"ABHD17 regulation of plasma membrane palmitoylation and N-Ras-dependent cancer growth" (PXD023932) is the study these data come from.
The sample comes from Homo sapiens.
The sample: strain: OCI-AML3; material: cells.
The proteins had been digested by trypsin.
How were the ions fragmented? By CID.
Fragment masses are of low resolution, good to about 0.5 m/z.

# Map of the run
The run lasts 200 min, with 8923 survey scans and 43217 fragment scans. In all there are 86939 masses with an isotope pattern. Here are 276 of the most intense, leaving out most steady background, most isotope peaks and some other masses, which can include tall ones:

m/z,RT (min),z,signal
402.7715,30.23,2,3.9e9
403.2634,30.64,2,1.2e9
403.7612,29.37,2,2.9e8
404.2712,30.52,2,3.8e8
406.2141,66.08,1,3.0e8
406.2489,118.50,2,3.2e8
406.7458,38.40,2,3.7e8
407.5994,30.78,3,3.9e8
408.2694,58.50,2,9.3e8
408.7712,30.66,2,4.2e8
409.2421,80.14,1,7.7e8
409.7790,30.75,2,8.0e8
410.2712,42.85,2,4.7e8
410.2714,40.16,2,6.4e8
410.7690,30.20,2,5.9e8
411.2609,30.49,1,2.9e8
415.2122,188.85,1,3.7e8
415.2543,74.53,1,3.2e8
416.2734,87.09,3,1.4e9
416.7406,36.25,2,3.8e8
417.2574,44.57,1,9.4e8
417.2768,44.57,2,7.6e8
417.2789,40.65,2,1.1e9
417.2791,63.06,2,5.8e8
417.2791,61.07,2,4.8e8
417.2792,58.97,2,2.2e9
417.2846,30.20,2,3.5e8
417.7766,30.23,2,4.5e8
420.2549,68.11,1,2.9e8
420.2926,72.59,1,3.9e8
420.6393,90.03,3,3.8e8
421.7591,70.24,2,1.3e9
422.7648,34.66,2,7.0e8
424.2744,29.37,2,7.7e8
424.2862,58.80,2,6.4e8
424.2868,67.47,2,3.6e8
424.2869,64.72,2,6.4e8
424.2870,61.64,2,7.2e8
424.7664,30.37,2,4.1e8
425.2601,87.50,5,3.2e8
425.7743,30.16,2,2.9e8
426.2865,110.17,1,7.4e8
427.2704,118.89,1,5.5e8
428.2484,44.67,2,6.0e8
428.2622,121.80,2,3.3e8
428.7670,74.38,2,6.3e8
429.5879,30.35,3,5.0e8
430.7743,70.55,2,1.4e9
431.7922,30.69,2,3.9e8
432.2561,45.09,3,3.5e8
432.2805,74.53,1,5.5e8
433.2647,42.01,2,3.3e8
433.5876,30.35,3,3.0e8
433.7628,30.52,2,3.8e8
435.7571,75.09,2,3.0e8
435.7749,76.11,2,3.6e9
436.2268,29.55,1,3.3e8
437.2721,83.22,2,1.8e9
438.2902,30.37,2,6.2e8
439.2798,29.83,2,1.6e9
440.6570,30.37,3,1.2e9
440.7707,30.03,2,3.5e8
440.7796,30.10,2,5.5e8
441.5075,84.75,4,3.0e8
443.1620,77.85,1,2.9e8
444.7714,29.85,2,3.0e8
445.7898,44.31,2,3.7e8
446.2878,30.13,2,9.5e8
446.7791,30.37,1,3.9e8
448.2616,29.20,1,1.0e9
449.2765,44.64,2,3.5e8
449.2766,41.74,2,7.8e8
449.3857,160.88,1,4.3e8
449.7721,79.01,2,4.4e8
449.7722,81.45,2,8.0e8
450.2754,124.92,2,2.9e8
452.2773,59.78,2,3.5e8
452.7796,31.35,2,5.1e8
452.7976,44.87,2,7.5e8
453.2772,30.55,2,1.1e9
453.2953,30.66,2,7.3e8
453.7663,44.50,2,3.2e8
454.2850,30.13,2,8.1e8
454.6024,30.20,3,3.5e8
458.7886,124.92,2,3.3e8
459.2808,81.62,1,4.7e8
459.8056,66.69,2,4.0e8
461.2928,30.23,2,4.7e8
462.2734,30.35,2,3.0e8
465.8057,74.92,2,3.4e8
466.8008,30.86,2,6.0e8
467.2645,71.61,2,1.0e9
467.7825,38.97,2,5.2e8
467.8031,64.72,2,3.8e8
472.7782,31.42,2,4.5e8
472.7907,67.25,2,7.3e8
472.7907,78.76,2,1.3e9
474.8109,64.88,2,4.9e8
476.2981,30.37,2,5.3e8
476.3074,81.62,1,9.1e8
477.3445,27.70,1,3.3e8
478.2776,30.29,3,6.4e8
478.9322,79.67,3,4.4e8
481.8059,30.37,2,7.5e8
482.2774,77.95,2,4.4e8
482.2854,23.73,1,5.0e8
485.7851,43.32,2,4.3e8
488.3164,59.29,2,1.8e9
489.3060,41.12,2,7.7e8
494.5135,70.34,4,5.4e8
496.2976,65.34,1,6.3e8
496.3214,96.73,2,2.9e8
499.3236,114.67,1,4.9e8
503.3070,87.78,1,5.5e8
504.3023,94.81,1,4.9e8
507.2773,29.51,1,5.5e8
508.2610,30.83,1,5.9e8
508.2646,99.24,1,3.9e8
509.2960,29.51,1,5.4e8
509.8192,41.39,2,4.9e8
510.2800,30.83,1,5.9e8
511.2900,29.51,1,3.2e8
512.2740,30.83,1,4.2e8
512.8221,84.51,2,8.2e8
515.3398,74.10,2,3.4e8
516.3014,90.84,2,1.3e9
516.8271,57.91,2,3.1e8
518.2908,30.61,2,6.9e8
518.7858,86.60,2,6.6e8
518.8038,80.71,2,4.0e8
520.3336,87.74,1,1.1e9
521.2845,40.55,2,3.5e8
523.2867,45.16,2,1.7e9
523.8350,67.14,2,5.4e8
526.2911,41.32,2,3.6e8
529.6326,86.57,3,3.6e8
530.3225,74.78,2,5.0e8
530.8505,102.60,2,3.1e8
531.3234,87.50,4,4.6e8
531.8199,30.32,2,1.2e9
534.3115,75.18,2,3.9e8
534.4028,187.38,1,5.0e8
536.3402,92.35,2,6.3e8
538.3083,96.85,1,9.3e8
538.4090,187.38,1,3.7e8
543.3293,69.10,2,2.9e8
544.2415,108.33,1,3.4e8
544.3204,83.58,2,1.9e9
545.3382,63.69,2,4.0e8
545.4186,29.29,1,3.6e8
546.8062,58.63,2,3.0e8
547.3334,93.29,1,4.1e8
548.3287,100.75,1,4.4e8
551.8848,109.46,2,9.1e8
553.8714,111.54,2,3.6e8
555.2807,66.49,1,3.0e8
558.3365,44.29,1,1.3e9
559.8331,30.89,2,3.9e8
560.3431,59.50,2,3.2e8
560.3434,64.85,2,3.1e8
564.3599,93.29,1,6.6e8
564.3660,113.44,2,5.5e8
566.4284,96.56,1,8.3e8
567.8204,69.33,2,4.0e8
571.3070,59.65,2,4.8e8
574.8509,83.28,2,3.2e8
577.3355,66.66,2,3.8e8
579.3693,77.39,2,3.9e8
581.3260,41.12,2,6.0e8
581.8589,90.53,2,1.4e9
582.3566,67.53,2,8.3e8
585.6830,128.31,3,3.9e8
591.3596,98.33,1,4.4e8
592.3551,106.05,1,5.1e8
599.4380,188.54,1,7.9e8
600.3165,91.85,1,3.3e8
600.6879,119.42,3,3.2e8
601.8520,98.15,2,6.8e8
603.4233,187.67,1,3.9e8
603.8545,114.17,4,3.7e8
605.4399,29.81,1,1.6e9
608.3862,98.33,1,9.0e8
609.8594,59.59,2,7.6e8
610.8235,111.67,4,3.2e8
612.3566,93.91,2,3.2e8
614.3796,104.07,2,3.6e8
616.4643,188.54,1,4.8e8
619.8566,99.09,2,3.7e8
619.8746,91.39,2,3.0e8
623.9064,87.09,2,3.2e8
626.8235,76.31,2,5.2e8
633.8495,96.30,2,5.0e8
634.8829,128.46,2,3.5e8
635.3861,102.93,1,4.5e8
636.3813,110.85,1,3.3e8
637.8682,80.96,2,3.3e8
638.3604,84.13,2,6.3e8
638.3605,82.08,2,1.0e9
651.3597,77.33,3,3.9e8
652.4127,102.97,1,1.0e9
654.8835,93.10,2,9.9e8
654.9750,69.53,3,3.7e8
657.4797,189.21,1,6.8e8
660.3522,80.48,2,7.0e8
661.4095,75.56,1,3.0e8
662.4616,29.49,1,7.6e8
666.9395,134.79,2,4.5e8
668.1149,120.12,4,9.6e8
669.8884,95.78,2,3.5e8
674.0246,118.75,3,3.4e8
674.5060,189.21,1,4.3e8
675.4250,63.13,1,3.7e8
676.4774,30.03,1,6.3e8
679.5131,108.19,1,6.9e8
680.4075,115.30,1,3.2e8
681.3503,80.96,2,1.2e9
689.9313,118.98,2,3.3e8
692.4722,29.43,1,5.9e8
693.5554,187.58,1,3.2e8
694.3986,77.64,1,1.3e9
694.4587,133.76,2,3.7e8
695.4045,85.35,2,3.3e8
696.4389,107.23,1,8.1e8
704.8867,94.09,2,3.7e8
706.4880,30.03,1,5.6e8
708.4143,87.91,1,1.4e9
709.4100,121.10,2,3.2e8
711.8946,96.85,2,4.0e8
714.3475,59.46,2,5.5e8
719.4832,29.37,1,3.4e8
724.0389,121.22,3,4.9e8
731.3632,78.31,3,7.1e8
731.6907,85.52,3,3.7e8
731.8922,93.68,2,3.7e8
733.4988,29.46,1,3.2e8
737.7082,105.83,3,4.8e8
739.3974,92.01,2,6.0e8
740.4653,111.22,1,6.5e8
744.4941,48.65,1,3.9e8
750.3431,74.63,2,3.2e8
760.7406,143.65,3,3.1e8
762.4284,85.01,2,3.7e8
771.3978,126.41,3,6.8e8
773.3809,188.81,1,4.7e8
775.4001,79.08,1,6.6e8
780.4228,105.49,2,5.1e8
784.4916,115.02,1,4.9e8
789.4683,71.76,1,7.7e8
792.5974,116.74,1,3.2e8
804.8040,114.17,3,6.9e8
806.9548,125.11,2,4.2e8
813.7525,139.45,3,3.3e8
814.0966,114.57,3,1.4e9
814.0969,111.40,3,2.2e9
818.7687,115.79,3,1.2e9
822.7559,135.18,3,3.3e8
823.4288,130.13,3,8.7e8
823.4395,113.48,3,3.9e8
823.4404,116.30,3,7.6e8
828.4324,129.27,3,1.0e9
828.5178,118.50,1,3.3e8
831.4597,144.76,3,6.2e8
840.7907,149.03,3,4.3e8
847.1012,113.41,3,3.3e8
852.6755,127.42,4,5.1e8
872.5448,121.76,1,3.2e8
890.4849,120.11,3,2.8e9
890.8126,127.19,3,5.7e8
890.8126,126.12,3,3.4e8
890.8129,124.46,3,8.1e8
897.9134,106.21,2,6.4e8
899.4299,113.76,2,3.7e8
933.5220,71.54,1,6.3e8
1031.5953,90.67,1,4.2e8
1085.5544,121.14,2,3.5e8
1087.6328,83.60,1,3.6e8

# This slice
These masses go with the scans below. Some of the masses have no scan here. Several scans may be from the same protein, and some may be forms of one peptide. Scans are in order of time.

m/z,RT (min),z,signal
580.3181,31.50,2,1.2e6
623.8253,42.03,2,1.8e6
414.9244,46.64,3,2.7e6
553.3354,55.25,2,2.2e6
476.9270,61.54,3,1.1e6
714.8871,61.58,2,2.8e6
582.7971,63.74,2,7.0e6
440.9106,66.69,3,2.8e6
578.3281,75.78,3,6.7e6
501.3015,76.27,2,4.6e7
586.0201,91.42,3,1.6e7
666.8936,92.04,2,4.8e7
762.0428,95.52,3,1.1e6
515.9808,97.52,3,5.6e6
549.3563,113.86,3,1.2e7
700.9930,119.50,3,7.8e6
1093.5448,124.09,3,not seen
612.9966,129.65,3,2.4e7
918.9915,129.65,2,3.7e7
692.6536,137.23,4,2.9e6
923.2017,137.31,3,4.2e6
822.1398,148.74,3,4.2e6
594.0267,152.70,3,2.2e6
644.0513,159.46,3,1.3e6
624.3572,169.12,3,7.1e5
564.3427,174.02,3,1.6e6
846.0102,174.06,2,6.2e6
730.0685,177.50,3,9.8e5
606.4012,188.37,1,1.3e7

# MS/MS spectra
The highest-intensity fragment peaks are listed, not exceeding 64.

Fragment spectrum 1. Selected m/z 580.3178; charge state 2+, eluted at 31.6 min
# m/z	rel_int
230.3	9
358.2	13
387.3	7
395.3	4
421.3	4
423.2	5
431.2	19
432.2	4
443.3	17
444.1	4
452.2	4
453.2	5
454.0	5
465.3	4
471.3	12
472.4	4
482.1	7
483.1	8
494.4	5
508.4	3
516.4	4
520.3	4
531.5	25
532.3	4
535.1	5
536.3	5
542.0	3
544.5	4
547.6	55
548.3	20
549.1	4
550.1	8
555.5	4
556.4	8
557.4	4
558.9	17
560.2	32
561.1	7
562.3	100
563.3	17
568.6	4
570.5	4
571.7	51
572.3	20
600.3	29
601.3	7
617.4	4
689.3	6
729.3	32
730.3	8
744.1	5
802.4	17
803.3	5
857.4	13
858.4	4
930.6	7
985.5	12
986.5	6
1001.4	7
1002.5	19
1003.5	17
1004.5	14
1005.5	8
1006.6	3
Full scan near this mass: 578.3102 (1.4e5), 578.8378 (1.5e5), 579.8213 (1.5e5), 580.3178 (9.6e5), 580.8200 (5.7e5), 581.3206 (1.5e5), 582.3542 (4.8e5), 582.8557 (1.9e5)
Peak annotations: 431.2 is y3 +QQR, 560.2 is y4 +E, 689.3 is y5 +E, 802.4 is y6 +L, 358.2 is b1 +[TMT6plex]-Q, 471.3 is b2 +L, 600.3 is b3 +E, 729.3 is b4 +E, 857.4 is b5 +Q, 985.5 is b6 +Q, 453.2 is b2-H2O, 443.3 is a2, 572.3 is a3, 571.7 is parent-H2O++, 432.2 is y3 isotope, 472.4 is b2 isotope, 561.1 is y4 isotope, 601.3 is b3 isotope, 730.3 is b4 isotope, 803.3 is y6 isotope, 858.4 is b5 isotope, 986.5 is b6 isotope
Assignment: [TMT6plex]-QLEEQQR [99%]

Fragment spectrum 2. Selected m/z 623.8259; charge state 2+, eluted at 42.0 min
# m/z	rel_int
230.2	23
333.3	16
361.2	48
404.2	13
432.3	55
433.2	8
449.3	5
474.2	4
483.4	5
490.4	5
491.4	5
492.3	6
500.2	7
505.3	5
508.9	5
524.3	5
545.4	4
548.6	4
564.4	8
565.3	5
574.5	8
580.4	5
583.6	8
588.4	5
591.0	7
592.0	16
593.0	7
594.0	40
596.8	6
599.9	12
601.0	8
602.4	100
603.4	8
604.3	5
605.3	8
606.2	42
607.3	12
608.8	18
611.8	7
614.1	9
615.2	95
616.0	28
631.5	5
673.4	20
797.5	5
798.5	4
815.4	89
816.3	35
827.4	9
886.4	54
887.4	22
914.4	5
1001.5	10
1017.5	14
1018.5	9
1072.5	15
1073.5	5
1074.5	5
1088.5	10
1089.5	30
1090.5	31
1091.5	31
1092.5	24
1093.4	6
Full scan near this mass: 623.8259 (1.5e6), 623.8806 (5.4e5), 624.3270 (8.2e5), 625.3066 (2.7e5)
Peak annotations: 574.5 is y6, 631.5 is y7 +G, 815.4 is y9 +PS, 886.4 is y10 +A, 361.2 is b1 +[TMT6plex]-M, 432.3 is b2 +A, 673.4 is b5 +PSG, 827.4 is b7 +PG, 914.4 is b8 +S, 1001.5 is b9 +S, 1072.5 is b10 +A, 230.2 is y5-H2O++, 797.5 is y9-H2O, 404.2 is a2, 588.4 is a4, 333.3 is y3 or a1, 615.2 is parent-H2O++, 433.2 is b2 isotope, 816.3 is y9 isotope, 887.4 is y10 isotope, 1073.5 is b10 isotope
Assignment: [TMT6plex]-MAPSGPGSSAR [99%]

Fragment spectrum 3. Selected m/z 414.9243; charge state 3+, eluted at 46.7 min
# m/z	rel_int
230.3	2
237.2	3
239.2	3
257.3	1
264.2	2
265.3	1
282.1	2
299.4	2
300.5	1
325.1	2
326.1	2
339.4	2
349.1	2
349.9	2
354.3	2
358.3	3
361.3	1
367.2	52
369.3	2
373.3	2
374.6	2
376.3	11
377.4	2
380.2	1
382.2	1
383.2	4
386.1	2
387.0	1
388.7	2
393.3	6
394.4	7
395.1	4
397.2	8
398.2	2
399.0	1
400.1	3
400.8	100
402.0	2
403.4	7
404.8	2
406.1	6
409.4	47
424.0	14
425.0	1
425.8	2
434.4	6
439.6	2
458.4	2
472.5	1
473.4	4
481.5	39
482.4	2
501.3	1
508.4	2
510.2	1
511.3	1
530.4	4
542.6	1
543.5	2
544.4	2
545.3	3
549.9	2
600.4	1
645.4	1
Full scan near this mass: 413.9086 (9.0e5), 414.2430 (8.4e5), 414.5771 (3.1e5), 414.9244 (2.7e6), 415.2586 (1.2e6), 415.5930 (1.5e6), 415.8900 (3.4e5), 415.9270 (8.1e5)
Peak annotations: nothing assigned
Assignment: no peptide assigned

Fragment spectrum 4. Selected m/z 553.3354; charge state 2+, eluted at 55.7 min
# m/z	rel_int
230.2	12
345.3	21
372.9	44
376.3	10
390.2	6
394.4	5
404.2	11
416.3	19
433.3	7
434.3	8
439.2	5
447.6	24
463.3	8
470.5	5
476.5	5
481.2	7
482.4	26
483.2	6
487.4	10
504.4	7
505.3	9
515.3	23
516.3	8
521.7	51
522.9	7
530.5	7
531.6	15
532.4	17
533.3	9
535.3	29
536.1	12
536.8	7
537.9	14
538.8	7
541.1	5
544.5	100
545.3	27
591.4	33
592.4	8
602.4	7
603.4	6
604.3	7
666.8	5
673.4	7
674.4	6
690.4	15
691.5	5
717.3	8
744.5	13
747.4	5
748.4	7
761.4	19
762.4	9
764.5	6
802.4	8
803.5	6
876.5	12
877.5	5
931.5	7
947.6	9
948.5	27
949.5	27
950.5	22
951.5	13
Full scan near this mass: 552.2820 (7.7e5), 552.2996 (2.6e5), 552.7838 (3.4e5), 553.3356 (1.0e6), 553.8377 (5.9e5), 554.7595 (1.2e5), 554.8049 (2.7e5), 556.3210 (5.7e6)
Peak annotations: 376.3 is y1 +K[TMT6plex], 433.3 is y2 +G, 504.4 is y3 +A, 591.4 is y4 +S, 690.4 is y5 +V, 761.4 is y6 +A, 345.3 is b1 +[TMT6plex]-D, 416.3 is b2 +A, 515.3 is b3 +V, 602.4 is b4 +S, 744.5 is y6-NH3, 487.4 is a3 or y3-NH3, 544.5 is parent-H2O++, 516.3 is b3 isotope, 592.4 is y4 isotope, 691.5 is y5 isotope, 762.4 is y6 isotope
Assignment: [TMT6plex]-DAVSAGK[TMT6plex] [95%]; [TMT6plex]-DSVAAGK[TMT6plex] [5%]
More than one peptide fits the precursor and some of the fragments.

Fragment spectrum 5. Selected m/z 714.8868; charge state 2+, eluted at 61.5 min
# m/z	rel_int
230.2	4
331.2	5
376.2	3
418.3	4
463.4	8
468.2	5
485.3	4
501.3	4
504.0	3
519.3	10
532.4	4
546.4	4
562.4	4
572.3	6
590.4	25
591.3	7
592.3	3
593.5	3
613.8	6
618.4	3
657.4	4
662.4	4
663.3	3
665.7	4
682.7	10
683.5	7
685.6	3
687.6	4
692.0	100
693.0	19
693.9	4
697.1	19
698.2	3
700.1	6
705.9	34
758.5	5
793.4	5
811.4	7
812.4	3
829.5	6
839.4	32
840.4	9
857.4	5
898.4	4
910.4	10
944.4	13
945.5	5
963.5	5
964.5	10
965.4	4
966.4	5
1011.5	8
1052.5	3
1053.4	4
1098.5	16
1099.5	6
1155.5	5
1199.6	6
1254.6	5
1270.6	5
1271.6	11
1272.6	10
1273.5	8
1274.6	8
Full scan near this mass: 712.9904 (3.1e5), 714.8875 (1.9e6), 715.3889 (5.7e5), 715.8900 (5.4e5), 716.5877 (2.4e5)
Peak annotations: 485.3 is y4, 839.4 is y8, 910.4 is y9 +A, 1011.5 is y10 +T, 1098.5 is y11 +S, 331.2 is b1 +[TMT6plex]-T, 418.3 is b2 +S, 519.3 is b3 +T, 590.4 is b4 +A, 758.5 is b6 +PA, 829.5 is b7 +A, 944.4 is b8 +S[Formyl], 1155.5 is b10 +PN, 1254.6 is b11 +V, 468.2 is y4-NH3, 501.3 is b3-H2O, 572.3 is b4-H2O, 811.4 is b7-H2O, 562.4 is a4, 705.9 is parent-H2O++, 591.3 is b4 isotope, 812.4 is b7-H2O isotope, 840.4 is y8 isotope, 945.5 is b8 isotope, 1099.5 is y11 isotope
Assignment: [TMT6plex]-TSTAPAAS[Formyl]PNVR [90%]

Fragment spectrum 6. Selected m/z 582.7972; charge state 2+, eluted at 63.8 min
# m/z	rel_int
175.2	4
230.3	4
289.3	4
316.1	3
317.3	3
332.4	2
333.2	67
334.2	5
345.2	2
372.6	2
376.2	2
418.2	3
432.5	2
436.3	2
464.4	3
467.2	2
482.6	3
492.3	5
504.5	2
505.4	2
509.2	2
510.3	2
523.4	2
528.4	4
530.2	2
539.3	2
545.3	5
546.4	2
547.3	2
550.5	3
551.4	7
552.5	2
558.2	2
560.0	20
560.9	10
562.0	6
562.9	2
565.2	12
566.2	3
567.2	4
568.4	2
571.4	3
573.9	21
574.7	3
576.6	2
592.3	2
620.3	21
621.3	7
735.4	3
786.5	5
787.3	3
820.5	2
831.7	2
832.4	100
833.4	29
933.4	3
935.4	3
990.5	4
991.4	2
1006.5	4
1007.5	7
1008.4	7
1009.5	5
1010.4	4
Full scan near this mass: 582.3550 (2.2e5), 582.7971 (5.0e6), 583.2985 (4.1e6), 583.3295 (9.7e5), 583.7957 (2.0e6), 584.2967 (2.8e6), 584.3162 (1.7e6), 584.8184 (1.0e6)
Peak annotations: 175.2 is y1 +R, 333.2 is y3 +TG, 545.3 is y5 +PD, 820.5 is y7 +FQ, 345.2 is b1 +[TMT6plex]-S[Formyl], 492.3 is b2 +F, 620.3 is b3 +Q, 832.4 is b5 +PD, 990.5 is b7 +TG, 316.1 is y3-NH3, 317.3 is a1, 464.4 is a2, 592.3 is a3, 573.9 is parent-H2O++, 546.4 is y5 isotope, 621.3 is b3 isotope, 833.4 is b5 isotope, 991.4 is b7 isotope
Assignment: [TMT6plex]-S[Formyl]FQPDTGR [90%]

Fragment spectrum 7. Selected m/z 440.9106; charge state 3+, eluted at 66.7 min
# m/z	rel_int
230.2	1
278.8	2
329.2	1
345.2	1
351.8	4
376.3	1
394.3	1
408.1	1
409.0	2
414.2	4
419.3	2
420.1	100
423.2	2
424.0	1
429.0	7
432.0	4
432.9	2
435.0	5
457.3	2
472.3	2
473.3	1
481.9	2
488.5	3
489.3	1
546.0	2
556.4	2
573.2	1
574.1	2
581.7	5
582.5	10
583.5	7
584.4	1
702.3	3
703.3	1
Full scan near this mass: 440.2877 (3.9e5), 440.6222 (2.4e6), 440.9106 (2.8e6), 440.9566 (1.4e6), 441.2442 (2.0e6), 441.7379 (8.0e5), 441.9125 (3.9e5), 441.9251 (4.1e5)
Peak annotations: 420.1 is y4, 457.3 is b2 +[TMT6plex]-QV, 435.0 is parent-H2O+++
Assignment: [TMT6plex]-QVAEMLSASR [35%]; [TMT6plex]-DNNERSK[TMT6plex] [20%]
More than one peptide fits the precursor and some of the fragments.

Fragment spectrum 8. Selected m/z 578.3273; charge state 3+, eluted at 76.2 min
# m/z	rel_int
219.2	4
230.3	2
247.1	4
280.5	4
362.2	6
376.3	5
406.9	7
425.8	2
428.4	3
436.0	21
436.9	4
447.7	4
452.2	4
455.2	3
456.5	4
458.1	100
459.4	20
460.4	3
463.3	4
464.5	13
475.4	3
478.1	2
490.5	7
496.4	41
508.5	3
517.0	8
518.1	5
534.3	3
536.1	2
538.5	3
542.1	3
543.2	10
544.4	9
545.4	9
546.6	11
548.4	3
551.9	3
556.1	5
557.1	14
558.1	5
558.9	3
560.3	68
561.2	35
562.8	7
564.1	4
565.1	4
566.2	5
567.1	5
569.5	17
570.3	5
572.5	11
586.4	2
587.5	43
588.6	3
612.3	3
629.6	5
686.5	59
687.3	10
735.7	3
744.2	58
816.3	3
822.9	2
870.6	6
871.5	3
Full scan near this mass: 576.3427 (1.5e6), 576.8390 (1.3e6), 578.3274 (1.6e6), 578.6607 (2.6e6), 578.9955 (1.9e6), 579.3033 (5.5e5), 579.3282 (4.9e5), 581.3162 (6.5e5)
Peak annotations: 376.3 is y1 +K[TMT6plex], 463.3 is y2 +S, 560.3 is y3 +P, 517.0 is y5++ +DK[TMT6plex], 686.5 is y8++ +PQN, 458.1 is y8+++, 744.2 is y9++ +D, 496.4 is y9+++, 247.1 is b2 +VF, 362.2 is b3 +D, 816.3 is b7, 587.5 is b8++ +K[TMT6plex], 219.2 is a2, 572.5 is parent-H2O+++
Assignment: VFDPQNDK[TMT6plex]PSK[TMT6plex] [99%]

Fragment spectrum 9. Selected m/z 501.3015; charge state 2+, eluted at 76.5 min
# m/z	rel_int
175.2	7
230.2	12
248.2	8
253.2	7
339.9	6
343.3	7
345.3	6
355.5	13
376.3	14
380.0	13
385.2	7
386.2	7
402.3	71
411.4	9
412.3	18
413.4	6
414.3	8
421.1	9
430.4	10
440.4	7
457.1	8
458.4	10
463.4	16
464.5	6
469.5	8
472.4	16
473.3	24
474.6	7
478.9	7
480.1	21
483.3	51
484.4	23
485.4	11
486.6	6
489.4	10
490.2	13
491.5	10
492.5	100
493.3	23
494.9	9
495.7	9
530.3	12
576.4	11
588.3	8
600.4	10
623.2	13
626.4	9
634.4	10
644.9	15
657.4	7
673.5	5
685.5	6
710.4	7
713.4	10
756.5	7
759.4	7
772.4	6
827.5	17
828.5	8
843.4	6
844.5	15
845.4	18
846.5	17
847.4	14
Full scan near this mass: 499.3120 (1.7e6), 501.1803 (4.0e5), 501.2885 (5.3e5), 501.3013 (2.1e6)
Peak annotations: 175.2 is y1 +R, 402.3 is y3 +LN, 230.2 is y4++ +G, 530.3 is y5 +A, 343.3 is b1 +[TMT6plex]-L, 472.4 is b2 +E, 600.4 is b4 +AG, 713.4 is b5 +L, 827.5 is b6 +N, 385.2 is y3-NH3, 685.5 is a5, 492.5 is parent-H2O++, 828.5 is b6 isotope
Assignment: [TMT6plex]-LEAGLNR [65%]

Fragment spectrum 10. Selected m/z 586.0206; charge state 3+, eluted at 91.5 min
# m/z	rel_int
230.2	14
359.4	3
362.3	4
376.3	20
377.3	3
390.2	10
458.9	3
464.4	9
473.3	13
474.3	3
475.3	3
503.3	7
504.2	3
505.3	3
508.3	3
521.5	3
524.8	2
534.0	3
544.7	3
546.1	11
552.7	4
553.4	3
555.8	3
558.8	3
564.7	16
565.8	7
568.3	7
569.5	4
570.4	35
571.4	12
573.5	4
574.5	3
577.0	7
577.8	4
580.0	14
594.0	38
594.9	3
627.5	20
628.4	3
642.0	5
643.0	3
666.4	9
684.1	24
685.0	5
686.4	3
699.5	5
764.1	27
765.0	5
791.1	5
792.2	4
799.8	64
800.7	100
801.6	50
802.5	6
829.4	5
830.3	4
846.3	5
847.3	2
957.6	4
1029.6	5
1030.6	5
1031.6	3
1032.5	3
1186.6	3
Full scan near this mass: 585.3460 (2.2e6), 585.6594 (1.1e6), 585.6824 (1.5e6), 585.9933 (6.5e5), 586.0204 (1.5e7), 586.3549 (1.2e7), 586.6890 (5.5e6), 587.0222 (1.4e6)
Peak annotations: 376.3 is y1 +K[TMT6plex], 473.3 is y2 +P, 570.4 is y3 +P, 464.4 is y4++ +K[TMT6plex], 546.1 is y5++ +Y, 627.5 is y6++ +Y, 684.1 is y7++ +I, 390.2 is b1 +[TMT6plex]-C[Carbamidomethyl], 503.3 is b2 +I, 666.4 is b3 +Y, 829.4 is b4 +Y, 594.0 is b5++ +K[TMT6plex], 362.3 is a1, 475.3 is a2, 580.0 is parent-H2O+++, 377.3 is y1 isotope, 474.3 is y2 isotope, 504.2 is b2 isotope, 571.4 is y3 isotope
Assignment: [TMT6plex]-C[Carbamidomethyl]IYYK[TMT6plex]PPK[TMT6plex] [99%]

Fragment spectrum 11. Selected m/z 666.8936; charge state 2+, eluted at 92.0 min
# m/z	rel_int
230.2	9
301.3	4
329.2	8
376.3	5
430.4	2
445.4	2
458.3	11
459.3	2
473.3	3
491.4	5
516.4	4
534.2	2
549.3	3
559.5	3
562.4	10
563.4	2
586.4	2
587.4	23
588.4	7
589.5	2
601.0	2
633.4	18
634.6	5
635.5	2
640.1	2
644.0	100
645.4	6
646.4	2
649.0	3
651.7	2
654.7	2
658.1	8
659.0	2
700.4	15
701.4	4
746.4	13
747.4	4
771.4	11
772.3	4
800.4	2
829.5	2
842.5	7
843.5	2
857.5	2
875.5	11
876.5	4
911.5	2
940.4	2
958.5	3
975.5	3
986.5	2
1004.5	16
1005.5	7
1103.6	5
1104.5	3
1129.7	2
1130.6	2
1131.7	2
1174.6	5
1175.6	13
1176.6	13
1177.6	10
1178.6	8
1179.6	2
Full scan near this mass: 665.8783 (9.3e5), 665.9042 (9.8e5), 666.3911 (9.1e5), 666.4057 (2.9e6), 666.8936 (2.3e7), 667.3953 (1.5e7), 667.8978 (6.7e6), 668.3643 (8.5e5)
Peak annotations: 376.3 is y1 +K[TMT6plex], 491.4 is y2 +S[Formyl], 562.4 is y3 +A, 633.4 is y4 +A, 746.4 is y5 +I, 875.5 is y6 +E, 1004.5 is y7 +E, 329.2 is b1 +[TMT6plex]-V, 458.3 is b2 +E, 587.4 is b3 +E, 700.4 is b4 +I, 771.4 is b5 +A, 842.5 is b6 +A, 473.3 is y2-H2O, 857.5 is y6-H2O, 986.5 is y7-H2O, 301.3 is a1, 559.5 is a3, 459.3 is b2 isotope, 563.4 is y3 isotope, 588.4 is b3 isotope, 634.6 is y4 isotope, 701.4 is b4 isotope, 747.4 is y5 isotope, 772.3 is b5 isotope, 843.5 is b6 isotope, 876.5 is y6 isotope, 1005.5 is y7 isotope
Assignment: [TMT6plex]-VEEIAAS[Formyl]K[TMT6plex] [90%]

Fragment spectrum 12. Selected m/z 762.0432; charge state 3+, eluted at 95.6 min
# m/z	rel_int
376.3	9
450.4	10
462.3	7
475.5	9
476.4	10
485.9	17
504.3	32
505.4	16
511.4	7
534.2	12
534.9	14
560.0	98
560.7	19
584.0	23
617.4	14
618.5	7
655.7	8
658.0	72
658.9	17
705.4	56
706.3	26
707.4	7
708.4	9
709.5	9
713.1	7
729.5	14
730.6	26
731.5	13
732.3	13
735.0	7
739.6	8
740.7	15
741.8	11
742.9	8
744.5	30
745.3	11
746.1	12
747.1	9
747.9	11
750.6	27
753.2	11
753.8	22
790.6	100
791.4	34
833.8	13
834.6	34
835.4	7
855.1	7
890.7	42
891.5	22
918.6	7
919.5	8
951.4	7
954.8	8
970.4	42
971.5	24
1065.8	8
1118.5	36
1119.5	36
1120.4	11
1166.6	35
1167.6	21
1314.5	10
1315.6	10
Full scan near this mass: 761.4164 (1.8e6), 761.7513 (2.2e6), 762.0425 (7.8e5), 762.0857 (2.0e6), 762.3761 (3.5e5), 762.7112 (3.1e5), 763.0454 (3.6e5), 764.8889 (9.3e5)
Peak annotations: 511.4 is y7++, 1118.5 is y8 +P, 560.0 is y8++, 1314.5 is y10 +PV, 658.0 is y10++, 790.6 is y13++ +PPA, 855.1 is y14++ +E, 705.4 is b5, 450.4 is b7++ +PP, 970.4 is b8 +A, 485.9 is b8++, 534.2 is b9++ +P, 1166.6 is b10 +V, 584.0 is b10++, 706.3 is b5 isotope, 971.5 is b8 isotope, 1167.6 is b10 isotope, 1315.6 is y10 isotope
Assignment: [TMT6plex]-STGTEPPAPVPYQNYYDR [90%]

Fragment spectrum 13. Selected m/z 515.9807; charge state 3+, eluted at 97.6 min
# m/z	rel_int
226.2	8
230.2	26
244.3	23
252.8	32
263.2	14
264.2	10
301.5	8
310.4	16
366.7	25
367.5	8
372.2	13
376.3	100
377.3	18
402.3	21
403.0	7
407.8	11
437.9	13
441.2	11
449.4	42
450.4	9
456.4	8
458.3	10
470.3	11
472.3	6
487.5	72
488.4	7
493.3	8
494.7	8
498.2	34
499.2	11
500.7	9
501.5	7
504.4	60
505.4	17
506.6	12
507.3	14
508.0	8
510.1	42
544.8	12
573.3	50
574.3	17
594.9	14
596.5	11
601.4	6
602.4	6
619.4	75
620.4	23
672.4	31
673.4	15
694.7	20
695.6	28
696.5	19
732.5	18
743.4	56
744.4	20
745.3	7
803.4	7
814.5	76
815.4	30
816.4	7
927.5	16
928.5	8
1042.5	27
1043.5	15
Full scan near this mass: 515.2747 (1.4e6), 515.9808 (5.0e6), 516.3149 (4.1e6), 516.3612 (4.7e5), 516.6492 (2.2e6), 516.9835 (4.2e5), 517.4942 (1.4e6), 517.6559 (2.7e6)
Peak annotations: 376.3 is y1 +K[TMT6plex], 504.4 is y2 +Q, 252.8 is y2++, 619.4 is y3 +D, 310.4 is y3++, 732.5 is y4 +L, 366.7 is y4++, 487.5 is y6++ +LQ, 573.3 is b3 +[TMT6plex]-ETL, 814.5 is b5 +LQ, 407.8 is b5++, 927.5 is b6 +L, 1042.5 is b7 +D, 601.4 is y3-H2O, 602.4 is y3-NH3, 510.1 is parent-H2O+++, 377.3 is y1 isotope, 505.4 is y2 isotope, 574.3 is b3 isotope, 620.4 is y3 isotope, 815.4 is b5 isotope, 928.5 is b6 isotope, 1043.5 is b7 isotope
Assignment: [TMT6plex]-ETLLQLDQK[TMT6plex] [98%]

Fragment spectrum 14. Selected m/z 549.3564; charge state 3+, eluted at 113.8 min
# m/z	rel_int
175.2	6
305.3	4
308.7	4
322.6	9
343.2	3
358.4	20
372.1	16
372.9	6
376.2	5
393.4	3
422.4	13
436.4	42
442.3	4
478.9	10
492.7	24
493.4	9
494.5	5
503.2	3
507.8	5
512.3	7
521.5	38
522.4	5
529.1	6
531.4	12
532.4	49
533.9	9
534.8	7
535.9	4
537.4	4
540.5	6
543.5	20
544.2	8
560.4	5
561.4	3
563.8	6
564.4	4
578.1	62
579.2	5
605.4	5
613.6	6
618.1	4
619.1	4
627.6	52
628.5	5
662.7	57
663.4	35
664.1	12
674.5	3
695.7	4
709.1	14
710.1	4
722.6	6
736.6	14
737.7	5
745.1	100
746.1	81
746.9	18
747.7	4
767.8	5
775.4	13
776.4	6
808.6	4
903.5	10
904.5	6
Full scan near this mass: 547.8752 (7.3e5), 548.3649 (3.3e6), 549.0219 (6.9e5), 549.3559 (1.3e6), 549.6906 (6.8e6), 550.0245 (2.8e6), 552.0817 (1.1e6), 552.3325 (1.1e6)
Peak annotations: 322.6 is y2 +FR, 393.4 is y3 +A, 492.7 is y4 +V, 662.7 is y6 +GL, 436.4 is b4++, 521.5 is b6++ +LG, 578.1 is b7++ +L, 627.6 is b8++ +V, 663.4 is b9++ +A, 736.6 is b10++ +F
Assignment: [TMT6plex]-K[TMT6plex]GVQLGLVAFR [99%]

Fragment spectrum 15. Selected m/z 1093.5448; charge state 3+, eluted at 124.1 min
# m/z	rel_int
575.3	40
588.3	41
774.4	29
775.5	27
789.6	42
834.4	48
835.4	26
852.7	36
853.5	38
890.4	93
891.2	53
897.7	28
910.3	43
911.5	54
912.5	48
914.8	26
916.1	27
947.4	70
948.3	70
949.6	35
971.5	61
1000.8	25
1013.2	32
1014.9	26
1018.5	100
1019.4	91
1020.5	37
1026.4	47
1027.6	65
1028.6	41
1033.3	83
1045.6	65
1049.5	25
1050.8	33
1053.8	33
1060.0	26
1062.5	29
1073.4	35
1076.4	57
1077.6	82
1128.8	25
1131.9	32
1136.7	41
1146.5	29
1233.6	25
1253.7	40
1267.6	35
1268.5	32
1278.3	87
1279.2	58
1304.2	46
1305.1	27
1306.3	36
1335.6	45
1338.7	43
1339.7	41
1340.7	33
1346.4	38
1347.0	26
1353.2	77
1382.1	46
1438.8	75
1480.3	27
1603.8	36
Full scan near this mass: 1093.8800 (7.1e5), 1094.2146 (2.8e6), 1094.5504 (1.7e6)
Peak annotations: 588.3 is y5, 774.4 is y6 +W, 911.5 is y7 +H, 1026.4 is y8 +D, 1267.6 is y10 +QL, 1338.7 is y11 +A, 916.1 is y15++, 575.3 is b3 +[TMT6plex]-ETD, 834.4 is b6 +TSA, 947.4 is b7 +L, 1018.5 is b8 +A, 1146.5 is b10 +AG, 1233.6 is b11 +S, 789.6 is b14++ +SQE, 1346.4 is b23++, 1382.1 is b24++ +A, 1014.9 is y17-NH3++ or y17-H2O++, 835.4 is b6 isotope, 1268.5 is y10 isotope, 1339.7 is y11 isotope
Assignment: [TMT6plex]-ETDTSALAAGSSQEVTYAQLDHWALTQR [99%]

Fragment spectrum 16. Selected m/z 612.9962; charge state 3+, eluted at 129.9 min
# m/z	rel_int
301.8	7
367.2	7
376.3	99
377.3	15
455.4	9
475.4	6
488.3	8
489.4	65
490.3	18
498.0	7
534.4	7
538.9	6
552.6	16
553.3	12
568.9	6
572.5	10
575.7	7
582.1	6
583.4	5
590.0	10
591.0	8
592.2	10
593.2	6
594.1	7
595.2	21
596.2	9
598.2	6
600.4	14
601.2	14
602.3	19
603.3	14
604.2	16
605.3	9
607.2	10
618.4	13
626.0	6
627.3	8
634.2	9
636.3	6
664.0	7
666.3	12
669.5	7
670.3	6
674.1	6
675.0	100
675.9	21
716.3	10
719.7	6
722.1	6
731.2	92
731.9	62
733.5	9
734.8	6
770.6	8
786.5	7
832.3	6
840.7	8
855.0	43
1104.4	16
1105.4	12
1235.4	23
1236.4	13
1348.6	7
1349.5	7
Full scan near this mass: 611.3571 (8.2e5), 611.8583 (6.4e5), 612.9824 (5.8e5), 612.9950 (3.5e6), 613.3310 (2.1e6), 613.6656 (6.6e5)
Peak annotations: 376.3 is y1 +K[TMT6plex], 489.4 is y2 +L, 618.4 is y3 +E, 488.3 is y6++ +ELD, 674.1 is y9++ +LEE, 604.2 is b3 +[TMT6plex]-M[Oxidation]NL, 1348.6 is b9, 675.0 is b9++, 600.4 is y3-H2O, 552.6 is b7++ or y7++, 601.2 is b8-H2O++ or y3-NH3, 716.3 is b4-NH3 or y4-NH3, 731.2 is y10++ or b10++, 733.5 is y4 or b4, 1104.4 is b7 or y7, 607.2 is parent-H2O+++, 490.3 is y2 isotope, 1349.5 is b9 isotope
Assignment: [TMT6plex]-M[Oxidation]NLEEELDELK[TMT6plex] [99%]

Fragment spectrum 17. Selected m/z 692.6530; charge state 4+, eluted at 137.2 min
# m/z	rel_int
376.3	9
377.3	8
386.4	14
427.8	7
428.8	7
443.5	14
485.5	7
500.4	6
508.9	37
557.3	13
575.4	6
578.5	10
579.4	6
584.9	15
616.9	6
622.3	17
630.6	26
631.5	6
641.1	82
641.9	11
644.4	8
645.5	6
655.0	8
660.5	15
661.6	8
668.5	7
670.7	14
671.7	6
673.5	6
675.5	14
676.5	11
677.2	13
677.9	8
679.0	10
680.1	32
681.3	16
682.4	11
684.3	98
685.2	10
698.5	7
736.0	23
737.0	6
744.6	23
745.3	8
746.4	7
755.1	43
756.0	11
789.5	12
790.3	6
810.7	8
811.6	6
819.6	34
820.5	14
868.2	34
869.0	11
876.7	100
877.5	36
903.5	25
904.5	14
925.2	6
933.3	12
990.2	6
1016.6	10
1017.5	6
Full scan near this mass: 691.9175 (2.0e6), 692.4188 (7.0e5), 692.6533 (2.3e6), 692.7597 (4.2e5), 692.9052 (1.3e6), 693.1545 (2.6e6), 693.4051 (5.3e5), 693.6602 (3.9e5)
Peak annotations: 428.8 is y5++, 485.5 is y6++ +L, 641.1 is y9++ +PTL, 755.1 is y11++ +NN, 819.6 is y12++ +E, 876.7 is y13++ +N, 584.9 is y13+++, 933.3 is y14++ +I, 990.2 is y15++ +N, 575.4 is b3 +[TMT6plex]-FPT, 789.5 is b5 +LT, 903.5 is b6 +N, 1016.6 is b7 +I, 508.9 is b7++, 744.6 is b11++, 557.3 is b3-H2O, 660.5 is y15+++ or a4, 790.3 is b5 isotope, 904.5 is b6 isotope, 1017.5 is b7 isotope
Assignment: [TMT6plex]-FPTLTNINENNPTLLNPIK[TMT6plex]R [99%]

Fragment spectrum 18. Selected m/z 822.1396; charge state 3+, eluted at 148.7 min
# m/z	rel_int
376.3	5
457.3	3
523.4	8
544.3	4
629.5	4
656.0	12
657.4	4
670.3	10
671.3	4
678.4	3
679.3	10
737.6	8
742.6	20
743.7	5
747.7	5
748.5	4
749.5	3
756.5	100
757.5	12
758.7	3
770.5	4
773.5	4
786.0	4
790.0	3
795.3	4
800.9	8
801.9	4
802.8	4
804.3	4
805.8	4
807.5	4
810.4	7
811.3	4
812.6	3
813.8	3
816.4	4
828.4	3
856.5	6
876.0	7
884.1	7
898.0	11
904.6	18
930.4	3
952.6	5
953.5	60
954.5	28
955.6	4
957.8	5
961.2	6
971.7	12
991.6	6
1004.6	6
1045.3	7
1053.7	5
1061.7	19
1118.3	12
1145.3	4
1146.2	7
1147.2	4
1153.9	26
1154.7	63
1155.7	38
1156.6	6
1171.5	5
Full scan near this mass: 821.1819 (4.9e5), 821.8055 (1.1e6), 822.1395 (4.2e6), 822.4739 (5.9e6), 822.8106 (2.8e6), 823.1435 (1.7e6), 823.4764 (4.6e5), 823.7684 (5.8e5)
Peak annotations: 376.3 is y1 +K[TMT6plex], 523.4 is y2 +F, 856.5 is y4 +WF, 953.5 is y5 +P, 656.0 is y6++ +K[TMT6plex], 737.6 is y7++ +Y, 904.6 is y10++ +GNY, 961.2 is y11++ +I, 1004.6 is y12++ +S, 1061.7 is y13++ +N, 457.3 is b2 +[TMT6plex]-LN, 544.3 is b3 +S, 657.4 is b4 +I, 828.4 is b6 +GN, 991.6 is b7 +Y, 1154.7 is b8 +Y, 756.5 is b9++ +K[TMT6plex], 898.0 is b11++ +PW, 971.7 is b12++ +F, 1045.3 is b13++ +F, 670.3 is y3 or y12+++, 954.5 is y5 isotope, 1155.7 is b8 isotope
Assignment: [TMT6plex]-LNSIGNYYK[TMT6plex]PWFFK[TMT6plex] [99%]

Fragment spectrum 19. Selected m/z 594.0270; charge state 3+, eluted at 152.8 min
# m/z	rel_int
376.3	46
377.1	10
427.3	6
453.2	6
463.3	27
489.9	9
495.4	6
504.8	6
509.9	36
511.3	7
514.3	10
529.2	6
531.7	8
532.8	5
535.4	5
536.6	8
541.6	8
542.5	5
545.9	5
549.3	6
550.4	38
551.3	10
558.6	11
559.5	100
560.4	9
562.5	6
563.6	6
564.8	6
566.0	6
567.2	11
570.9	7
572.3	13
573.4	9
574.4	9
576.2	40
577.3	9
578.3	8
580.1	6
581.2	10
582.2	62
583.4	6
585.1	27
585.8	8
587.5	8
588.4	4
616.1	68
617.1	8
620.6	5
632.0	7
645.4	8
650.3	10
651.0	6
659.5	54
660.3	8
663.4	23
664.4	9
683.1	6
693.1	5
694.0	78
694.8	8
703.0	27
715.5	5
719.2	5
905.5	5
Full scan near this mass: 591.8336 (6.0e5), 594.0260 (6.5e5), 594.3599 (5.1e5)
Peak annotations: 376.3 is y1 +K[TMT6plex], 463.3 is y2 +S, 550.4 is y3 +S, 663.4 is y4 +L, 495.4 is y7++ +NLV, 905.5 is b6, 509.9 is b7++ +L, 559.5 is b8++ +V, 616.1 is b9++ +L, 659.5 is b10++ +S, 703.0 is b11++ +S, 645.4 is y4-H2O, 377.1 is y1 isotope, 664.4 is y4 isotope
Assignment: [TMT6plex]-YGEVLNLVLSSK[TMT6plex] [90%]

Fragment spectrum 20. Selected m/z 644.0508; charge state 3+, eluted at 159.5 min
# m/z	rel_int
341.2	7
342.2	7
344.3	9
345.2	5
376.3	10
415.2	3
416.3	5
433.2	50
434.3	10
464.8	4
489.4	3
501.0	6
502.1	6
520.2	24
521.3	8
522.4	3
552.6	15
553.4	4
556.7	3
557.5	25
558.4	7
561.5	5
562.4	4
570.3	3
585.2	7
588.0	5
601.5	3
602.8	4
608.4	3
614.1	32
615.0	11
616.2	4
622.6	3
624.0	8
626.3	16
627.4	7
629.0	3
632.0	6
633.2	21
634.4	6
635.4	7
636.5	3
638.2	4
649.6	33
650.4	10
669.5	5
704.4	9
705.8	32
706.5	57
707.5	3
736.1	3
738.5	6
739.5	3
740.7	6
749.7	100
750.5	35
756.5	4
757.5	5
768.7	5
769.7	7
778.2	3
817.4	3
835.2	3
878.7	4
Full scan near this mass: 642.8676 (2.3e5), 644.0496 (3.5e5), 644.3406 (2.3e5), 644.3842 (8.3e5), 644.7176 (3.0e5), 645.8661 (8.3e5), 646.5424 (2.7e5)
Peak annotations: 376.3 is y3 +NSR, 433.2 is y4 +G, 520.2 is y5 +S, 633.2 is y6 +L, 704.4 is y7 +A, 817.4 is y8 +L, 669.5 is b4, 756.5 is b5 +S, 557.5 is b8++ +PFL, 614.1 is b9++ +L, 649.6 is b10++ +A, 705.8 is b11++ +L, 749.7 is b12++ +S, 434.3 is y4 isotope, 521.3 is y5 isotope
Assignment: [TMT6plex]-VIQVSPFLLALSGNSR [99%]

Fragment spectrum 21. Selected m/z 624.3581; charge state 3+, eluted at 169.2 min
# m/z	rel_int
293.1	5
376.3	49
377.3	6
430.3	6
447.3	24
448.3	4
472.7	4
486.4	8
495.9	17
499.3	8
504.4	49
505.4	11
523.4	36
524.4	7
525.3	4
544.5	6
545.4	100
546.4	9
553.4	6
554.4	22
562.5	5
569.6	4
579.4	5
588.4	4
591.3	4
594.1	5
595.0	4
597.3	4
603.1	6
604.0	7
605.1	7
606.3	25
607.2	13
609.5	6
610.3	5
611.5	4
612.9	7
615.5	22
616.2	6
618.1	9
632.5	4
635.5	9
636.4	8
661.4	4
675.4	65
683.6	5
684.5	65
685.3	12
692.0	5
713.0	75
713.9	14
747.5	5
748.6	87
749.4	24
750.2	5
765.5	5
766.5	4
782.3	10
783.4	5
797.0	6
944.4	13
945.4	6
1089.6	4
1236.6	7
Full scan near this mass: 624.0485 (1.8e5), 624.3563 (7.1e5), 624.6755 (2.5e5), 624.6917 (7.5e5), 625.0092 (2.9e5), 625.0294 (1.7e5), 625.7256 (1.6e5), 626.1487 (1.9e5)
Peak annotations: 376.3 is y1 +K[TMT6plex], 447.3 is y2 +A, 504.4 is y3 +G, 635.5 is y4 +M, 782.3 is y5 +F, 675.4 is b5, 495.9 is b8++ +LAM, 1089.6 is b9 +V, 545.4 is b9++, 1236.6 is b10 +F, 684.5 is b11++ +M, 713.0 is b12++ +G, 748.6 is b13++ +A, 486.4 is y3-H2O, 765.5 is y5-NH3, 377.3 is y1 isotope, 448.3 is y2 isotope, 505.4 is y3 isotope, 783.4 is y5 isotope
Assignment: [TMT6plex]-SISSALAMVFMGAK[TMT6plex] [99%]

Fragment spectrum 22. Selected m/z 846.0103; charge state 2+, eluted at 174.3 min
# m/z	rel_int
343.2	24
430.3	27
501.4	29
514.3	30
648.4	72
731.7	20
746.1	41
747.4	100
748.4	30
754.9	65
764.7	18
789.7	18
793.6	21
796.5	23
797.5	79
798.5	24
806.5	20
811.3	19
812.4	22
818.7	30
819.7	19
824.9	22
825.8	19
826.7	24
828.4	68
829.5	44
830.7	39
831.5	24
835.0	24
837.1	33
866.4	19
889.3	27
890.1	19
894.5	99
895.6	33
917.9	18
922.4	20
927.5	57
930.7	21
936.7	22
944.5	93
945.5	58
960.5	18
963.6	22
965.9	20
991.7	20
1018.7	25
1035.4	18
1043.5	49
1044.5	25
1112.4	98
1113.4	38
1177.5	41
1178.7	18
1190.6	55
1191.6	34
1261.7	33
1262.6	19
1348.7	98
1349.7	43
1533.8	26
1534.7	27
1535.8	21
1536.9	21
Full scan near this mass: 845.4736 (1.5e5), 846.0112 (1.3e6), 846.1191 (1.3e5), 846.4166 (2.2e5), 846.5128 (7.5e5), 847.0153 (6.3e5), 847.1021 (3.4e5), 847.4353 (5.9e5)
Peak annotations: 514.3 is y4, 797.5 is y7 +PGE, 944.5 is y8 +F, 1043.5 is y9 +V, 1190.6 is y10 +F, 1261.7 is y11 +A, 1348.7 is y12 +S, 343.2 is b1 +[TMT6plex]-L, 430.3 is b2 +S, 501.4 is b3 +A, 648.4 is b4 +F, 747.4 is b5 +V, 894.5 is b6 +F, 991.7 is b7 +P, 1177.5 is b9 +GE, 837.1 is parent-H2O++, 748.4 is b5 isotope, 798.5 is y7 isotope, 895.6 is b6 isotope, 945.5 is y8 isotope, 1044.5 is y9 isotope, 1178.7 is b9 isotope, 1191.6 is y10 isotope, 1262.6 is y11 isotope, 1349.7 is y12 isotope
Assignment: [TMT6plex]-LSAFVFPGELLLR [99%]

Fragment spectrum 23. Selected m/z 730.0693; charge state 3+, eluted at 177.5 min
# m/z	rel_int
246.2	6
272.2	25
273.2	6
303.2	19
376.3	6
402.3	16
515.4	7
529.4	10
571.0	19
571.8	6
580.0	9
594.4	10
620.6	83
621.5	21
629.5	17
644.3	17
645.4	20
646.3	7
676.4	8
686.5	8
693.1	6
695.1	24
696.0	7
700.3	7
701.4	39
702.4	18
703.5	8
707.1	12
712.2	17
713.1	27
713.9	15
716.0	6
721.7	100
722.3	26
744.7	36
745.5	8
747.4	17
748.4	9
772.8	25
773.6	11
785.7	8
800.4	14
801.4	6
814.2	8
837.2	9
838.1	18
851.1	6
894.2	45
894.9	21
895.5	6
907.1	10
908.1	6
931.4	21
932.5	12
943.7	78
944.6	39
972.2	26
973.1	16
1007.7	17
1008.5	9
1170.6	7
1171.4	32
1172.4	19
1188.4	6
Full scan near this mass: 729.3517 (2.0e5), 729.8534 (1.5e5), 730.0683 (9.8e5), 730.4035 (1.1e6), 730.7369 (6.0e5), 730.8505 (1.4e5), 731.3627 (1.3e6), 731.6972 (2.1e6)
Peak annotations: 246.2 is y2 +AR, 303.2 is y3 +G, 402.3 is y4 +V, 515.4 is y5 +L, 644.3 is y6 +E, 701.4 is y7 +G, 800.4 is y8 +V, 931.4 is y9 +M, 721.7 is y14++, 676.4 is b4, 747.4 is b5 +A, 580.0 is b9++, 629.5 is b10++ +V, 695.1 is b11++ +M, 744.7 is b12++ +V, 772.8 is b13++ +G, 894.2 is b15++ +EL, 943.7 is b16++ +V, 972.2 is b17++ +G, 1007.7 is b18++ +A, 571.0 is b9-H2O++, 620.6 is b10-H2O++, 702.4 is y7 isotope, 748.4 is b5 isotope, 801.4 is y8 isotope, 932.5 is y9 isotope
Assignment: [TMT6plex]-MMAIAPNVTVMVGELVGAR [99%]

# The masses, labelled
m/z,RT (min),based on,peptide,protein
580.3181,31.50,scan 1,[TMT6plex]-QLEEQQR,DNAJC17 (or a close relative)
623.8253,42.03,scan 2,[TMT6plex]-MAPSGPGSSAR,ZDHHC2
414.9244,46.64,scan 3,unassigned,-
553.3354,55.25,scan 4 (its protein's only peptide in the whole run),[TMT6plex]-DAVSAGK[TMT6plex],LAMP5 (rests on one peptide)
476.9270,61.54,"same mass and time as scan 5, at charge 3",[TMT6plex]-TSTAPAAS[Formyl]PNVR,PC
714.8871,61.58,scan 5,[TMT6plex]-TSTAPAAS[Formyl]PNVR,PC
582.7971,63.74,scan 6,[TMT6plex]-S[Formyl]FQPDTGR,PC
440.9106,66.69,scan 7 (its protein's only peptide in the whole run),[TMT6plex]-QVAEMLSASR (only a guess),"ZBED1, if the peptide is right (rests on one peptide)"
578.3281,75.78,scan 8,VFDPQNDK[TMT6plex]PSK[TMT6plex],ARPC3
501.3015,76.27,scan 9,[TMT6plex]-LEAGLNR (uncertain),"GNG5, if the peptide is right"
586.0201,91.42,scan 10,[TMT6plex]-C[Carbamidomethyl]IYYK[TMT6plex]PPK[TMT6plex],LAIR1
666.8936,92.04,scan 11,[TMT6plex]-VEEIAAS[Formyl]K[TMT6plex],RPL18A
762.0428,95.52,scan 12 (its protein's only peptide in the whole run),[TMT6plex]-STGTEPPAPVPYQNYYDR,PSTPIP1 (rests on one peptide)
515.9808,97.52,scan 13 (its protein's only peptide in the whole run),[TMT6plex]-ETLLQLDQK[TMT6plex],CCDC83 (rests on one peptide)
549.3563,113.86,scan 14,[TMT6plex]-K[TMT6plex]GVQLGLVAFR,BCS1L
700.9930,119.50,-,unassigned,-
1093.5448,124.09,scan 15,[TMT6plex]-ETDTSALAAGSSQEVTYAQLDHWALTQR,LAIR1
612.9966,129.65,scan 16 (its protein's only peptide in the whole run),[TMT6plex]-M[Oxidation]NLEEELDELK[TMT6plex],CNTLN (rests on one peptide)
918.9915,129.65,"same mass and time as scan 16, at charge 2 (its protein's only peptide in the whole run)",[TMT6plex]-M[Oxidation]NLEEELDELK[TMT6plex],CNTLN (rests on one peptide)
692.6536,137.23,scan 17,[TMT6plex]-FPTLTNINENNPTLLNPIK[TMT6plex]R,MT-ND5
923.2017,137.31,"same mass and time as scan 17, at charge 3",[TMT6plex]-FPTLTNINENNPTLLNPIK[TMT6plex]R,MT-ND5
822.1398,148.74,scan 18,[TMT6plex]-LNSIGNYYK[TMT6plex]PWFFK[TMT6plex],DHCR24
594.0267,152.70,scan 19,[TMT6plex]-YGEVLNLVLSSK[TMT6plex],DNAJC17
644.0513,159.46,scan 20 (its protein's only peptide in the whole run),[TMT6plex]-VIQVSPFLLALSGNSR,RPP14 (rests on one peptide)
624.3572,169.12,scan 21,[TMT6plex]-SISSALAMVFMGAK[TMT6plex],SERPINB8 (or a close relative)
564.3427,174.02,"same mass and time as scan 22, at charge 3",[TMT6plex]-LSAFVFPGELLLR,SLC1A5
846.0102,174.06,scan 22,[TMT6plex]-LSAFVFPGELLLR,SLC1A5
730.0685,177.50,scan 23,[TMT6plex]-MMAIAPNVTVMVGELVGAR,NOP58
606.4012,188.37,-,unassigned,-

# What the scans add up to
- Scans 1 and 19: 2 peptides of DnaJ homolog subfamily C member 17 (DNAJC17, Q9NVM6). These scans cover residues 138-144 and 201-212 of its 304 residues. 1 of the peptides could also come from a close relative.
- Scans 5 and 6: 2 peptides of Pyruvate carboxylase, mitochondrial (PC, P11498). These scans cover residues 19-30 and 386-393 of its 1178 residues.
- Scans 10 and 15: 2 peptides of Leukocyte-associated immunoglobulin-like receptor 1 (LAIR1, Q6GTX8). These scans cover residues 101-108 and 235-262 of its 287 residues.